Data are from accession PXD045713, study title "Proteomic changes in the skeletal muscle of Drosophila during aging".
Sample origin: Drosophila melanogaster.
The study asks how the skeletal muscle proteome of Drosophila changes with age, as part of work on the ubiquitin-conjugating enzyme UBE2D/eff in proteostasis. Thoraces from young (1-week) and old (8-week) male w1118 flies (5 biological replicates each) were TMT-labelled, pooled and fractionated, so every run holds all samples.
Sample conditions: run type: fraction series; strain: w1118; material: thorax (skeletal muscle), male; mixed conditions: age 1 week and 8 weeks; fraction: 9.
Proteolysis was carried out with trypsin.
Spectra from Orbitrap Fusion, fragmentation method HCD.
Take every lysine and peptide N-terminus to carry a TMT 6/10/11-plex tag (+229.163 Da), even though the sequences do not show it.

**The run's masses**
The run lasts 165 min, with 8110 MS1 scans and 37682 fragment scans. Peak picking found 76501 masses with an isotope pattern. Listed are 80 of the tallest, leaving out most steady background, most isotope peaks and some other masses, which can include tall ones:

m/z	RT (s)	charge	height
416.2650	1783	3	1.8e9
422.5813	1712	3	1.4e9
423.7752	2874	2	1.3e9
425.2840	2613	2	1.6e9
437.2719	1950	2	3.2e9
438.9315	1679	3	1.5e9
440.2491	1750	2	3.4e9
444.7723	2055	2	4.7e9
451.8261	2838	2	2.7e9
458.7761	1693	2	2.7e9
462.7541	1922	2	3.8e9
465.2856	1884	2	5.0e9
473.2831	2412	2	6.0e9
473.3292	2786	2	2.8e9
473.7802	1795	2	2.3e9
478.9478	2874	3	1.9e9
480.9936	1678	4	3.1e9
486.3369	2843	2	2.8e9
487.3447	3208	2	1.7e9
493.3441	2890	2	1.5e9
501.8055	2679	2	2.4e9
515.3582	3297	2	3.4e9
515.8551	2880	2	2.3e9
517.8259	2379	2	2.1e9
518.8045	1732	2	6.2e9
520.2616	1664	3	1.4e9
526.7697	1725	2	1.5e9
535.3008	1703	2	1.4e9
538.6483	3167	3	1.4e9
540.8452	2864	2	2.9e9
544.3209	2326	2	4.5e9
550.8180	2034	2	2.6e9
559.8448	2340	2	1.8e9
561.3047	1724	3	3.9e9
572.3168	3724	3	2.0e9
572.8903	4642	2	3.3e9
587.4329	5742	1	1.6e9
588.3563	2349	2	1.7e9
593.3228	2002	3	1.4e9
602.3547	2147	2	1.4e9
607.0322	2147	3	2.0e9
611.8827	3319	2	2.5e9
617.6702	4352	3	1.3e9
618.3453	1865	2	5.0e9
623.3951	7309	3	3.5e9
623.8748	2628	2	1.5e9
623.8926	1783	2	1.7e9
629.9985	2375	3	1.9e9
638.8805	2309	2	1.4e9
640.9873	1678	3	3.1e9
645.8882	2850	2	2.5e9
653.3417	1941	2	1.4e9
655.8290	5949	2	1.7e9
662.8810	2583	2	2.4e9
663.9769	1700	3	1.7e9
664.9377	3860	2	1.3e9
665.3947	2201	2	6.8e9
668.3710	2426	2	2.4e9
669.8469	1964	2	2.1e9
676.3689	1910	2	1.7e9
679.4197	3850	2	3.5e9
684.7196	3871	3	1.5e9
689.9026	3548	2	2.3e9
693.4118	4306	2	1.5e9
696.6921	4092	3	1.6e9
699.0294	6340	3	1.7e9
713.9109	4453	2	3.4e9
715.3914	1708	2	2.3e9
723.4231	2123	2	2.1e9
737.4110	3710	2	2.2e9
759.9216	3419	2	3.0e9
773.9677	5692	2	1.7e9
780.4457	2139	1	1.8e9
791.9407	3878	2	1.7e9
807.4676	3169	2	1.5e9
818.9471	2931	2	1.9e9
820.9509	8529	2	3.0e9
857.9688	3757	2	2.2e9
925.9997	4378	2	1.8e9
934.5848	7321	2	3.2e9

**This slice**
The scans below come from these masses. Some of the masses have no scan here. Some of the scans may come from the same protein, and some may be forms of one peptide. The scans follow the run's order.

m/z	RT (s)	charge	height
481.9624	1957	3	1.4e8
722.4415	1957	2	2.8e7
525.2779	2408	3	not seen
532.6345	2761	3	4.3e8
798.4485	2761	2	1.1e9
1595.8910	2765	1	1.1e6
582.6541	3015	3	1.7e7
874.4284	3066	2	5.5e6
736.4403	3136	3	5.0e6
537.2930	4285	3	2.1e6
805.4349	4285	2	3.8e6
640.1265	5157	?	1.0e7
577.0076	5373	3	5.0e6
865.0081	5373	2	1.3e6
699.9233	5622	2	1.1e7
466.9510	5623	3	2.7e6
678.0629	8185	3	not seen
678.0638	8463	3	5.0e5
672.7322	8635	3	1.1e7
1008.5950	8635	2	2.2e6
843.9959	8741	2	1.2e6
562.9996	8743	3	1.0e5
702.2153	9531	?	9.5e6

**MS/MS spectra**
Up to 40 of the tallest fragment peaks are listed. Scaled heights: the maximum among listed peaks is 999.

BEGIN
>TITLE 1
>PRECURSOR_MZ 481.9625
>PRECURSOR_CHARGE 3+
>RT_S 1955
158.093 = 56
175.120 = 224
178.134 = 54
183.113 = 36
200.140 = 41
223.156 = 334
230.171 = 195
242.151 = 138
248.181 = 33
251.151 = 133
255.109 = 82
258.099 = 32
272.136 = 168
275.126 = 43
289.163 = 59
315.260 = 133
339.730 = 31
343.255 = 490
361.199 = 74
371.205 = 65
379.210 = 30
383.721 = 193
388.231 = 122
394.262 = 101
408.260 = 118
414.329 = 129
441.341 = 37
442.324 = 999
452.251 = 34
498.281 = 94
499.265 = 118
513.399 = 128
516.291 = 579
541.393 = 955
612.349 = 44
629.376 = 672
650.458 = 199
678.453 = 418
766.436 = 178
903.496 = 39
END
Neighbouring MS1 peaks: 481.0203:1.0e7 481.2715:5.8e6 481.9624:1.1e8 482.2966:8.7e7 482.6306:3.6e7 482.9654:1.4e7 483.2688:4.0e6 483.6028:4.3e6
Proposed sequence: LVVHHIQVNR 99%
Protein: Large ribosomal subunit protein uL22 (RpL17, Q9W3W8)
Matched peaks: y1 = 175.120, y2 = 289.163, y3 = 388.231, y4 = 516.291, y5 = 629.376, y6 = 766.436, y6^2 = 383.721, y7 = 903.496, y7^2 = 452.251, b1 = 343.255, b2 = 442.324, b3 = 541.393, b4 = 678.453, b4^2 = 339.730, b5^2 = 408.260, y1-17 = 158.093, y2-17 = 272.136, y3-17 = 371.205, y4-18 = 498.281, y4-17 = 499.265, y5-17 = 612.349, a1 = 315.260, a2 = 414.329, a3 = 513.399, a4 = 650.458, int HI-28 = 223.156, int IQ = 242.151, int HI = 251.151, int HH = 275.126, int HIQ = 379.210, cleaved tag = 230.171

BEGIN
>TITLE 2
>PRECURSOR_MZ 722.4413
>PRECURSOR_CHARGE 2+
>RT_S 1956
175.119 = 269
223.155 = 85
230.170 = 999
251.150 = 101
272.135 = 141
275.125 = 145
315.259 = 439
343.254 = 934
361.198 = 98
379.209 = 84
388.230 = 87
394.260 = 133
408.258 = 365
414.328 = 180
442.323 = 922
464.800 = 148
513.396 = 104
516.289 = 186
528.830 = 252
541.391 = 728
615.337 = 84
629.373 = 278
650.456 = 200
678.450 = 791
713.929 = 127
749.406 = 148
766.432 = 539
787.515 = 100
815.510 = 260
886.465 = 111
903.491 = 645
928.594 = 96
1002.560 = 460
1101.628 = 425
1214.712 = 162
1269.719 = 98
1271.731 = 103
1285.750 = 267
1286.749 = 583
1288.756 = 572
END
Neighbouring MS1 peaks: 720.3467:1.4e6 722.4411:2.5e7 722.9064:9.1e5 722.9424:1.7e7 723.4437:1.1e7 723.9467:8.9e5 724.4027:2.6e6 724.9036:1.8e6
Same neutral mass as scan 1, at another charge and at about the same time. The peaks in common include that scan's b4, b5^2, y1, y3, y4, y5, y6 and y7.
Proposed sequence: LVVHHIQVNR 99%
Protein: Large ribosomal subunit protein uL22 (RpL17, Q9W3W8)
Matched peaks: y1 = 175.119, y3 = 388.230, y4 = 516.289, y5 = 629.373, y6 = 766.432, y7 = 903.491, y8 = 1002.560, y9 = 1101.628, b1 = 343.254, b2 = 442.323, b3 = 541.391, b4 = 678.450, b5 = 815.510, b5^2 = 408.258, b6 = 928.594, b6^2 = 464.800, b7^2 = 528.830, y2-17 = 272.135, y6-17 = 749.406, y7-17 = 886.465, a1 = 315.259, a2 = 414.328, a3 = 513.396, a4 = 650.456, a5 = 787.515, precursor-17^2 = 713.929, int HI-28 = 223.155, int HI = 251.150, int HH = 275.125, int HIQ = 379.209, cleaved tag = 230.170

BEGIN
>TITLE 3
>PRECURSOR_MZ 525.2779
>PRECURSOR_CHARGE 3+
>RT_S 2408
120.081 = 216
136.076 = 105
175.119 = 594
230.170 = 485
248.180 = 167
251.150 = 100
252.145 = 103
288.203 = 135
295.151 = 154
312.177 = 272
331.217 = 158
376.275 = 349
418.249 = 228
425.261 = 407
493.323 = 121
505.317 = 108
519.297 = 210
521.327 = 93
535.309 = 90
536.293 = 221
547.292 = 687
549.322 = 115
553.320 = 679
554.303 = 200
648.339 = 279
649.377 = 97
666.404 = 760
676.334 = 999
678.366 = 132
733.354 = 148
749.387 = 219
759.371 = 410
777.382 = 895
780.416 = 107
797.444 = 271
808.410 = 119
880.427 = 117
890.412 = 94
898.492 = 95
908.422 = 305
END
Proposed sequence: TSEETMLQLHR 99%
Protein: Uncharacterized protein, isoform A (EP2317, Q9VK42)
Matched peaks: y1 = 175.119, y2 = 312.177, y3 = 425.261, y4 = 553.320, y5 = 666.404, y6 = 797.444, y7 = 898.492, b1 = 331.217, b2 = 418.249, b3 = 547.292, b4 = 676.334, b5 = 777.382, b6 = 908.422, y2-17 = 295.151, y4-18 = 535.309, y4-17 = 536.293, y5-17 = 649.377, y6-17 = 780.416, b5-18 = 759.371, b6-18 = 890.412, a3 = 519.297, a4 = 648.339, a5 = 749.387, a6 = 880.427, int LH = 251.150, cleaved tag = 230.170

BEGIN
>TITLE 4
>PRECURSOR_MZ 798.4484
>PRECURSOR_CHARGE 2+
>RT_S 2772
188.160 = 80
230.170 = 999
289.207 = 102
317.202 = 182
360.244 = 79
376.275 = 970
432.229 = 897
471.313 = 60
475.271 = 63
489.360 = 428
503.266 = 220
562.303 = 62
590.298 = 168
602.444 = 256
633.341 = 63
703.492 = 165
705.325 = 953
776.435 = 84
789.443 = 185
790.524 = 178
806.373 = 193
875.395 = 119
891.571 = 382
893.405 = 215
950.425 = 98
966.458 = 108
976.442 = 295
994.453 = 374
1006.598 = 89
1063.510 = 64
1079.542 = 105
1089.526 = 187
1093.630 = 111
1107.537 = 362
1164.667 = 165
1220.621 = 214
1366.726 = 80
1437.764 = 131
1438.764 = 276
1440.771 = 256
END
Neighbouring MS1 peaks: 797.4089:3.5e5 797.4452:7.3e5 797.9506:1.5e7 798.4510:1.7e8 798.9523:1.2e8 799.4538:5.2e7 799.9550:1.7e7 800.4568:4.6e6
Proposed sequence: SDASDTSTLIK 99%
Protein: Bent, isoform F (bt, D1YSG0)
Matched peaks: y1 = 376.275, y2 = 489.360, y3 = 602.444, y4 = 703.492, y5 = 790.524, y6 = 891.571, y7 = 1006.598, y8 = 1093.630, y9 = 1164.667, b1 = 317.202, b2 = 432.229, b3 = 503.266, b4 = 590.298, b5 = 705.325, b6 = 806.373, b7 = 893.405, b8 = 994.453, b9 = 1107.537, b10 = 1220.621, b7-18 = 875.395, b8-18 = 976.442, b9-18 = 1089.526, a1 = 289.207, a3 = 475.271, a4 = 562.303, a8 = 966.458, a9 = 1079.542, precursor-18^2 = 789.443, cleaved tag = 230.170

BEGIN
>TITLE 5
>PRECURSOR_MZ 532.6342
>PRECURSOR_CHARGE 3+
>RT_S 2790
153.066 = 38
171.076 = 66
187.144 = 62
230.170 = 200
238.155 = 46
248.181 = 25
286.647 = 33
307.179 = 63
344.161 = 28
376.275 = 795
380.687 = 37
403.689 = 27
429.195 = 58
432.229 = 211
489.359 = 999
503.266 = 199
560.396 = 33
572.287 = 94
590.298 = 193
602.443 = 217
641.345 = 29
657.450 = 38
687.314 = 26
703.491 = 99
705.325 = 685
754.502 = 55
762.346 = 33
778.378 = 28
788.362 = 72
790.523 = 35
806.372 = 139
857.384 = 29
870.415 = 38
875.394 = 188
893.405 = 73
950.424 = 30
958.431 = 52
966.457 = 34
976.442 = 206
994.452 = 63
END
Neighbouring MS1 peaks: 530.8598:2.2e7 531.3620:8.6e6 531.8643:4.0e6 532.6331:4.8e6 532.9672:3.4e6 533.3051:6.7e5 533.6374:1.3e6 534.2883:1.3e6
The same neutral mass as scan 4, at another charge and at about the same time. The peaks in common include scan 4's b6, b7, b8, y1, y2, y3, y4 and y5.
Proposed sequence: SDASDTSTLIK 99%
Protein: Bent, isoform F (bt, D1YSG0)
Matched peaks: y1 = 376.275, y2 = 489.359, y3 = 602.443, y4 = 703.491, y5 = 790.523, b2 = 432.229, b3 = 503.266, b4 = 590.298, b5 = 705.325, b6 = 806.372, b7 = 893.405, b8 = 994.452, b4-18 = 572.287, b5-18 = 687.314, b6-18 = 788.362, b7-18 = 875.394, b8-18 = 976.442, a6 = 778.378, a8 = 966.457, cleaved tag = 230.170

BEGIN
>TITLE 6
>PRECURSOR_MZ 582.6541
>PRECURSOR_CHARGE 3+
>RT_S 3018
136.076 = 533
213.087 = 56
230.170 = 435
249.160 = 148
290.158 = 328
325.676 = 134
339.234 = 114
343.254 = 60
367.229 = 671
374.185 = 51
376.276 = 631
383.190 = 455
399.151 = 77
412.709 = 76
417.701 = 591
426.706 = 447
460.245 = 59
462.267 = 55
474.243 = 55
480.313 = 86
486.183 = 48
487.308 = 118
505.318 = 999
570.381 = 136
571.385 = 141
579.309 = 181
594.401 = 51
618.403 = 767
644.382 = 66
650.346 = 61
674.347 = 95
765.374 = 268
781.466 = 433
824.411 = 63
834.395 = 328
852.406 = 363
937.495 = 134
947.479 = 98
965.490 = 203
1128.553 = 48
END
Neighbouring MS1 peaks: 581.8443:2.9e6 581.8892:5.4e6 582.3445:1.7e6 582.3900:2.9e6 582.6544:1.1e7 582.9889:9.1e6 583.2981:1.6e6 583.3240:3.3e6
Proposed sequence: HPDADSLYLEK 99%
Protein: AaRS-interacting multifunctional protein 1 (AIMP1, A1Z7K8)
Matched peaks: y1 = 376.276, y2 = 505.318, y3 = 618.403, y4 = 781.466, b1 = 367.229, b3 = 579.309, b3^2 = 290.158, b4 = 650.346, b4^2 = 325.676, b5 = 765.374, b5^2 = 383.190, b6 = 852.406, b6^2 = 426.706, b7 = 965.490, b8 = 1128.553, y2-18 = 487.308, b5-18^2 = 374.185, b6-18 = 834.395, b6-18^2 = 417.701, b7-18 = 947.479, b7-18^2 = 474.243, a1 = 339.234, a6 = 824.411, a7 = 937.495, int PD = 213.087, int PDAD = 399.151, int PDADS = 486.183, Y immonium = 136.076, cleaved tag = 230.170

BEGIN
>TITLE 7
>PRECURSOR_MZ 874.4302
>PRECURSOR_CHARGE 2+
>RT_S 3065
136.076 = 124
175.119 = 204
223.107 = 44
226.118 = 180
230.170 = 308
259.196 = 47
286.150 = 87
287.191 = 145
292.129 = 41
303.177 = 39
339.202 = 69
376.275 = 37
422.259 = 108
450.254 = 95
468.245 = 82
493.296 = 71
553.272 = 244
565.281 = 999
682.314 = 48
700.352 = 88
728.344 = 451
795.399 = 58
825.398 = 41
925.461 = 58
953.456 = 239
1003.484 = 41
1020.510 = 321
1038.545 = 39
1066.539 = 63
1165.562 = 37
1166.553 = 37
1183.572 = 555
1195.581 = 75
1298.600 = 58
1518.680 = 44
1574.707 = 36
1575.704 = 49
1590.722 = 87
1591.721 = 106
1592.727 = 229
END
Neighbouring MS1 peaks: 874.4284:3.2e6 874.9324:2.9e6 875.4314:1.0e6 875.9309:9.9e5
Proposed sequence: GYDYPQLESYQR 99%
Protein: Mitochondrial ribosomal protein L48, isoform A (mRpL48, Q9VQ35)
Matched peaks: y1 = 175.119, y2 = 303.177, y4 = 553.272, y5 = 682.314, y6 = 795.399, y8 = 1020.510, y9 = 1183.572, y10 = 1298.600, b1 = 287.191, b2 = 450.254, b3 = 565.281, b4 = 728.344, b5 = 825.398, b6 = 953.456, b7 = 1066.539, b8 = 1195.581, y2-17 = 286.150, y8-17 = 1003.484, y9-18 = 1165.562, y9-17 = 1166.553, a1 = 259.196, a2 = 422.259, a4 = 700.352, a6 = 925.461, a7 = 1038.545, int PQ = 226.118, int YQ = 292.129, int PQL = 339.202, int PQLE = 468.245, Y immonium = 136.076, cleaved tag = 230.170

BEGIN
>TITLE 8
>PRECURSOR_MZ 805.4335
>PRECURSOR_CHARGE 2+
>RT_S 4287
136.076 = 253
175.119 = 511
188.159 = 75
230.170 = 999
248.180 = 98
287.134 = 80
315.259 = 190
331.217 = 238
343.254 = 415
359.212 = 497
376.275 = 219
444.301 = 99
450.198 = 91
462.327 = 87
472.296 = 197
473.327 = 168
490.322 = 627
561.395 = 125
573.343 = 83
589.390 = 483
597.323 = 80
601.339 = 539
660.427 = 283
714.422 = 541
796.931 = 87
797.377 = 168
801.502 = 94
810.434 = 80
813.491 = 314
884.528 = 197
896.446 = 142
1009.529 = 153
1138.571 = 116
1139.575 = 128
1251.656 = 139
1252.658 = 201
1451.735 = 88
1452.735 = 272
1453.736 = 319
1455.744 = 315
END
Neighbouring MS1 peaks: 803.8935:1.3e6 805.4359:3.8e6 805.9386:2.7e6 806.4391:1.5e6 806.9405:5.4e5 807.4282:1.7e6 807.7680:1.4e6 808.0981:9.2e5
Proposed sequence: ELELVATSAYER 99%
Protein: Uncharacterized protein, isoform A (EP2317, Q9VK42)
Matched peaks: y1 = 175.119, y7 = 797.377, y8 = 896.446, y9 = 1009.529, y10 = 1138.571, y11 = 1251.656, b1 = 359.212, b2 = 472.296, b3 = 601.339, b4 = 714.422, b5 = 813.491, b6 = 884.528, y2-17 = 287.134, y3-17 = 450.198, a1 = 331.217, a2 = 444.301, a3 = 573.343, Y immonium = 136.076, cleaved tag = 230.170, y10 M+1 = 1139.575, y11 M+1 = 1252.658

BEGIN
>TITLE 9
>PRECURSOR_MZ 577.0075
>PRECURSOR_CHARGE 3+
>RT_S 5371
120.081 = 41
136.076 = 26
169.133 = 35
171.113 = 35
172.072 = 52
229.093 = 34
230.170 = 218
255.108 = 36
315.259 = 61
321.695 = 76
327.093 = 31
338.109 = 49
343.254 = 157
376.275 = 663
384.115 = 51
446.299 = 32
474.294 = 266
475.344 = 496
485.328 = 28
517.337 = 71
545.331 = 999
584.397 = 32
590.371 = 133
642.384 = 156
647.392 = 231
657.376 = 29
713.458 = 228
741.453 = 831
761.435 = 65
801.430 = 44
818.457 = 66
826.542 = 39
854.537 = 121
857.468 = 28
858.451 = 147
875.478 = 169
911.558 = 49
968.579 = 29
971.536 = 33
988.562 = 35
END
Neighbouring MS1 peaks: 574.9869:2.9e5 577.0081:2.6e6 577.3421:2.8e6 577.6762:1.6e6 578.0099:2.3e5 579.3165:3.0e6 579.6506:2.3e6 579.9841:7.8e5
Proposed sequence: LMAPVLGGNGDVK 99%
Protein: Cullin-associated NEDD8-dissociated protein 1 (Cand1, Q9VKY2)
Matched peaks: y1 = 376.275, y2 = 475.344, y3 = 590.371, y4 = 647.392, y5 = 761.435, y6 = 818.457, y7 = 875.478, y8 = 988.562, b1 = 343.254, b2 = 474.294, b3 = 545.331, b4 = 642.384, b5 = 741.453, b6 = 854.537, b7 = 911.558, b8 = 968.579, y6-17 = 801.430, y7-18 = 857.468, y7-17 = 858.451, y8-17 = 971.536, a1 = 315.259, a2 = 446.299, a3 = 517.337, a5 = 713.458, a6 = 826.542, int LG = 171.113, int GN = 172.072, int GGN = 229.093, cleaved tag = 230.170

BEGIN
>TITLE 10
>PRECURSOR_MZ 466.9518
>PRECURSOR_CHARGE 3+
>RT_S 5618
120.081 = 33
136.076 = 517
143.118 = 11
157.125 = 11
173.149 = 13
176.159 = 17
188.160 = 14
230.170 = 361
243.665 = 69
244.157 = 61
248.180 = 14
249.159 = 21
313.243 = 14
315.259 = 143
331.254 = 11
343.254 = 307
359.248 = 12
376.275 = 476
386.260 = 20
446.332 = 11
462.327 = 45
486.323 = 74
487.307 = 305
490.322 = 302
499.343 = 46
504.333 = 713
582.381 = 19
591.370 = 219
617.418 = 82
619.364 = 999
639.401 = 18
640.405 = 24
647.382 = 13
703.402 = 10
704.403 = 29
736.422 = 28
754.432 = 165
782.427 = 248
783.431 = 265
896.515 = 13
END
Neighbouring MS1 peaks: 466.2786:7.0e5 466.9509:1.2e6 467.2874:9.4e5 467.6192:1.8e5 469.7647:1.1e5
Proposed sequence: IFEYIQK 99%
Protein: Cullin-associated NEDD8-dissociated protein 1 (Cand1, Q9VKY2)
Matched peaks: y1 = 376.275, y2 = 504.333, y3 = 617.418, b1 = 343.254, b2 = 490.322, b3 = 619.364, b4 = 782.427, y1-17 = 359.248, y2-18 = 486.323, y2-17 = 487.307, y2-17^2 = 244.157, a1 = 315.259, a2 = 462.327, a3 = 591.370, a4 = 754.432, F immonium = 120.081, Y immonium = 136.076, cleaved tag = 230.170

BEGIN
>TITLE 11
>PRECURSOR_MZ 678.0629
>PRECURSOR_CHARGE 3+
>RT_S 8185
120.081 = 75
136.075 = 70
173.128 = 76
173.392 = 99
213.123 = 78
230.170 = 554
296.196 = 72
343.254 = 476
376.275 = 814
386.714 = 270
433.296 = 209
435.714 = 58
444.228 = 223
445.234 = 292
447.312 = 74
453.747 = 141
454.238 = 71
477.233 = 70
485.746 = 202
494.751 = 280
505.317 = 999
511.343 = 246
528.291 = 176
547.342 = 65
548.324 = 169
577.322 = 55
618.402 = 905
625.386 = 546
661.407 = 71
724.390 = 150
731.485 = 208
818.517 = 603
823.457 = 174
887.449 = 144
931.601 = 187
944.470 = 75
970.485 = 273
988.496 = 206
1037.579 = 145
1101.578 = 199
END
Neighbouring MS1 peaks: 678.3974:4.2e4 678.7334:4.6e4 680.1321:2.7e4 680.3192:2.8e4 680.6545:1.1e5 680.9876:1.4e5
Proposed sequence: LPANM[Oxidation]DTLISLIEK 99%
Protein: RE31380p (CG9380, Q6NP37)
Matched peaks: y1 = 376.275, y2 = 505.317, y3 = 618.402, y4 = 731.485, y5 = 818.517, y6 = 931.601, b1 = 343.254, b3 = 511.343, b4 = 625.386, b6 = 887.449, b7 = 988.496, b8 = 1101.578, b7-18 = 970.485, b8-64 = 1037.579, cleaved tag = 230.170

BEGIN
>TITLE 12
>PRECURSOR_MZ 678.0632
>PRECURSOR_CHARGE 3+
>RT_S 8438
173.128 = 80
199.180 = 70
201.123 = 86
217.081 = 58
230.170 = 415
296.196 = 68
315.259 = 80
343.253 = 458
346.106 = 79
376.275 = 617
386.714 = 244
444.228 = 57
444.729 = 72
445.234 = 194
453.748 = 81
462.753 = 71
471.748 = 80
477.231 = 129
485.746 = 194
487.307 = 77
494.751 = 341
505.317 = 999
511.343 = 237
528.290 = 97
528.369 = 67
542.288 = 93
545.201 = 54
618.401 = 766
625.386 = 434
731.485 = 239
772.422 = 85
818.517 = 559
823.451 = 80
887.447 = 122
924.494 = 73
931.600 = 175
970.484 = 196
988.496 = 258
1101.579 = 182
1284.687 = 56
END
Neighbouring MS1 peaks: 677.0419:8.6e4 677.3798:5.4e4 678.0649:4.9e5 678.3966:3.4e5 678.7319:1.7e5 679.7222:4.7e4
The same precursor as scan 11, but 4 min later. The peaks in common include that scan's b7, b8, y1, y2, y3, y4, y5 and y6.
Proposed sequence: LPANM[Oxidation]DTLISLIEK 99%
Protein: RE31380p (CG9380, Q6NP37)
Matched peaks: y1 = 376.275, y2 = 505.317, y3 = 618.401, y4 = 731.485, y5 = 818.517, y6 = 931.600, b1 = 343.253, b3 = 511.343, b4 = 625.386, b5 = 772.422, b6 = 887.447, b7 = 988.496, b8 = 1101.579, y2-18 = 487.307, b6-64 = 823.451, b7-64 = 924.494, b7-18 = 970.484, a1 = 315.259, int IS-28 = 173.128, int IS = 201.123, int DT = 217.081, int PANM[Oxidation]D = 545.201, cleaved tag = 230.170

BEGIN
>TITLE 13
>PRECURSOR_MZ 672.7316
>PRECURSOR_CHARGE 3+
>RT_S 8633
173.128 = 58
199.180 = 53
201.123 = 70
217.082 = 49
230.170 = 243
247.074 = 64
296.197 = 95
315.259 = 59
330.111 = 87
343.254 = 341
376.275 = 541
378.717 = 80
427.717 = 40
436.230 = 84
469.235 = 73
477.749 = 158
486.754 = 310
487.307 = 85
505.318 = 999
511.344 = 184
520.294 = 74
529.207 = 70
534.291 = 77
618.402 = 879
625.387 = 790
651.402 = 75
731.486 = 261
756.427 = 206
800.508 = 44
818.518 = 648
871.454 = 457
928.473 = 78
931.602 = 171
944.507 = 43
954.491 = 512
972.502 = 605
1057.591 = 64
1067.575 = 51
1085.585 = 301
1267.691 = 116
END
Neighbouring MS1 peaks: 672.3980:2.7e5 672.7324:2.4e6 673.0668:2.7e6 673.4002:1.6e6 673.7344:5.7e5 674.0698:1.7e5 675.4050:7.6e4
Compared with scan 11, this peptide measures about 15.99 Da lighter. The peaks in common include that scan's b3, b4, y1, y2, y3, y4, y5 and y6. Moved by the same mass: scan 11's b6 to 871.454, b7 to 972.502, b8 to 1085.585.
Proposed sequence: LPANMDTLISLIEK 99%
Protein: RE31380p (CG9380, Q6NP37)
Matched peaks: y1 = 376.275, y2 = 505.318, y3 = 618.402, y4 = 731.486, y5 = 818.518, y6 = 931.602, b1 = 343.254, b3 = 511.344, b4 = 625.387, b5 = 756.427, b6 = 871.454, b7 = 972.502, b8 = 1085.585, y2-18 = 487.307, y5-18 = 800.508, b7-18 = 954.491, b8-18 = 1067.575, b10-18 = 1267.691, a1 = 315.259, a7 = 944.507, a8 = 1057.591, int IS-28 = 173.128, int IS = 201.123, int DT = 217.082, int MD = 247.074, int PANMD = 529.207, cleaved tag = 230.170

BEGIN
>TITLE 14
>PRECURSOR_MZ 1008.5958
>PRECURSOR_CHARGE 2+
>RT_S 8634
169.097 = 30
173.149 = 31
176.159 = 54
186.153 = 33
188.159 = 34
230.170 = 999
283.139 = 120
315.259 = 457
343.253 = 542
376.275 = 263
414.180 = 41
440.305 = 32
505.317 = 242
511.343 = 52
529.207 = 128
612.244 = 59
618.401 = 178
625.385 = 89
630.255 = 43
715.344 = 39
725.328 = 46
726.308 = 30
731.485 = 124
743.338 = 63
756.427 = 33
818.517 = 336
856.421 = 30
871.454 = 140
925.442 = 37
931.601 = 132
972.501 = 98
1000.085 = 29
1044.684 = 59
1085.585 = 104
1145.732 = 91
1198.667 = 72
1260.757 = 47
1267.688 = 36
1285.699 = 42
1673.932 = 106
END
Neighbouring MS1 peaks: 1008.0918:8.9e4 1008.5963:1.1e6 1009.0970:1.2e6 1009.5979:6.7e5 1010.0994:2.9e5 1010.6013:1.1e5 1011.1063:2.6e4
The same neutral mass as scan 13, in a different charge state and at about the same time. Shared peaks include that scan's b7, b8, y1, y2, y3, y4, y5 and y6.
Proposed sequence: LPANMDTLISLIEK 99%
Protein: RE31380p (CG9380, Q6NP37)
Matched peaks: y1 = 376.275, y2 = 505.317, y3 = 618.401, y4 = 731.485, y5 = 818.517, y6 = 931.601, y7 = 1044.684, y8 = 1145.732, y9 = 1260.757, y13 = 1673.932, b1 = 343.253, b2 = 440.305, b3 = 511.343, b4 = 625.385, b5 = 756.427, b6 = 871.454, b7 = 972.501, b8 = 1085.585, b9 = 1198.667, b10 = 1285.699, b10-18 = 1267.688, a1 = 315.259, precursor-17^2 = 1000.085, int PA = 169.097, int PAN = 283.139, int PANM = 414.180, int PANMD = 529.207, int PANMDT = 630.255, cleaved tag = 230.170

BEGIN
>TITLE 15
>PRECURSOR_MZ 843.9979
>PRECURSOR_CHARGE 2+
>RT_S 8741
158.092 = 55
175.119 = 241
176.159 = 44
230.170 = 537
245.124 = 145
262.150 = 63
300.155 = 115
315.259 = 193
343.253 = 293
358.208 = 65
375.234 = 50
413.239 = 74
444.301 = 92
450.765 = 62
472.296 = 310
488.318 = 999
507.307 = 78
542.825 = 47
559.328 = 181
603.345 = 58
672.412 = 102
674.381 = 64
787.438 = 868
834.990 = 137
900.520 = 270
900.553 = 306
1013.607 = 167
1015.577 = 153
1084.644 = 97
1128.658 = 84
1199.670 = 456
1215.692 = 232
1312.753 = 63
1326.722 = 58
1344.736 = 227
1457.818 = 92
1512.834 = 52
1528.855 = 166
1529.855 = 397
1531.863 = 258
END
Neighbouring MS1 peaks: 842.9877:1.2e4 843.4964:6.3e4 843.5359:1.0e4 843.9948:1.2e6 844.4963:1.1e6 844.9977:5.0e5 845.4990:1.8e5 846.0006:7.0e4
Proposed sequence: LESLDILADLLSR 99%
Protein: Cullin-associated NEDD8-dissociated protein 1 (Cand1, Q9VKY2)
Matched peaks: y1 = 175.119, y2 = 262.150, y3 = 375.234, y4 = 488.318, y5 = 603.345, y6 = 674.381, y8 = 900.553, y9 = 1015.577, y10 = 1128.658, y11 = 1215.692, y12 = 1344.736, b1 = 343.253, b2 = 472.296, b3 = 559.328, b4 = 672.412, b5 = 787.438, b6 = 900.520, b7 = 1013.607, b8 = 1084.644, b9 = 1199.670, b10 = 1312.753, y1-17 = 158.092, y2-17 = 245.124, y3-17 = 358.208, y12-18 = 1326.722, a1 = 315.259, a2 = 444.301, precursor-18^2 = 834.990, int LAD = 300.155, int DILA = 413.239, cleaved tag = 230.170

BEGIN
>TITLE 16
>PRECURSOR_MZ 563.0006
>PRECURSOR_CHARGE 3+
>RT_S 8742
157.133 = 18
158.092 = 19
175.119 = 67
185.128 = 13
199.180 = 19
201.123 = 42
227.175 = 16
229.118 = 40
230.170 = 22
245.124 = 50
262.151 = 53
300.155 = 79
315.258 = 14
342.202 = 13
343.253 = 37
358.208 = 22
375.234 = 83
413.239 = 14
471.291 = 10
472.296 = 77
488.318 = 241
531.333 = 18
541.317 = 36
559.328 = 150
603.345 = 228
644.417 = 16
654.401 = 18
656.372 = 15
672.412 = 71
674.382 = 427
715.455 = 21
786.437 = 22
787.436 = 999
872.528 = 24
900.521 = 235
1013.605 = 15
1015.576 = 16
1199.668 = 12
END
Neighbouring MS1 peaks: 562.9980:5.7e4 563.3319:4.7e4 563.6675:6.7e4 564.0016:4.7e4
The same neutral mass as scan 15, at another charge and at about the same time. Recurring here: that scan's b9, y1, y2, y3, y4, y5, y6 and y9.
Proposed sequence: LESLDILADLLSR 99%
Protein: Cullin-associated NEDD8-dissociated protein 1 (Cand1, Q9VKY2)
Matched peaks: y1 = 175.119, y2 = 262.151, y3 = 375.234, y4 = 488.318, y5 = 603.345, y6 = 674.382, y9 = 1015.576, b1 = 343.253, b2 = 472.296, b3 = 559.328, b4 = 672.412, b5 = 787.436, b6 = 900.521, b7 = 1013.605, b9 = 1199.668, y1-17 = 158.092, y2-17 = 245.124, y3-17 = 358.208, y4-17 = 471.291, y6-18 = 656.372, b3-18 = 541.317, b4-18 = 654.401, a1 = 315.258, a3 = 531.333, a4 = 644.417, a6 = 872.528, int LA-28 = 157.133, int LA = 185.128, int IL-28 = 199.180, int SL = 201.123, int IL = 227.175, int LD = 229.118, int LAD = 300.155, int LDI = 342.202, int DILA = 413.239, cleaved tag = 230.170

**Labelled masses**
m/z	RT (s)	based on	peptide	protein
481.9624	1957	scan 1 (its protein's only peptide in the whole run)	LVVHHIQVNR	RpL17 (rests on one peptide)
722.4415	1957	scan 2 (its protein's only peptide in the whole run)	LVVHHIQVNR	RpL17 (rests on one peptide)
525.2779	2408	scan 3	TSEETMLQLHR	Uncharacterized protein, isoform A (Q9VK42)
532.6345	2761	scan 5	SDASDTSTLIK	Bent, isoform F (D1YSG0)
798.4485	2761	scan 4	SDASDTSTLIK	Bent, isoform F (D1YSG0)
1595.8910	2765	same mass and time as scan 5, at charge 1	SDASDTSTLIK	Bent, isoform F (D1YSG0)
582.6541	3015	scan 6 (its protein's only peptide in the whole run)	HPDADSLYLEK	AIMP1 (rests on one peptide)
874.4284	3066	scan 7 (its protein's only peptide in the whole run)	GYDYPQLESYQR	mRpL48 (rests on one peptide)
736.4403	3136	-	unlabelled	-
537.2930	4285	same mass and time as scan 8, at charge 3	ELELVATSAYER	Uncharacterized protein, isoform A (Q9VK42)
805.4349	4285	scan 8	ELELVATSAYER	Uncharacterized protein, isoform A (Q9VK42)
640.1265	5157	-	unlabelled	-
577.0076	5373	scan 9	LMAPVLGGNGDVK	Cand1
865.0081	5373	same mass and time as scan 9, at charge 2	LMAPVLGGNGDVK	Cand1
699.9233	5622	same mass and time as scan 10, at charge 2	IFEYIQK	Cand1
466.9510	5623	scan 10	IFEYIQK	Cand1
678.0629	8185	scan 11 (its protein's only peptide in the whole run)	LPANM[Oxidation]DTLISLIEK	RE31380p (Q6NP37) (rests on one peptide)
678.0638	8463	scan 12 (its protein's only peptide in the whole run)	LPANM[Oxidation]DTLISLIEK	RE31380p (Q6NP37) (rests on one peptide)
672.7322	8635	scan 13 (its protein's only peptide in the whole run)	LPANMDTLISLIEK	RE31380p (Q6NP37) (rests on one peptide)
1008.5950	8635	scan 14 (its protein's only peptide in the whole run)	LPANMDTLISLIEK	RE31380p (Q6NP37) (rests on one peptide)
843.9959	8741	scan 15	LESLDILADLLSR	Cand1
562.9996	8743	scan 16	LESLDILADLLSR	Cand1
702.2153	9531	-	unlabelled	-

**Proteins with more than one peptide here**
- Scans 3 and 8: 2 peptides of Uncharacterized protein, isoform A (EP2317, Q9VK42). These scans cover residues 257-268 and 1799-1809 of its 2171 residues.
- Scans 9, 10, 15 and 16: 3 peptides of Cullin-associated NEDD8-dissociated protein 1 (Cand1, Q9VKY2). These scans cover residues 150-162, 778-790 and 1227-1233 of its 1248 residues.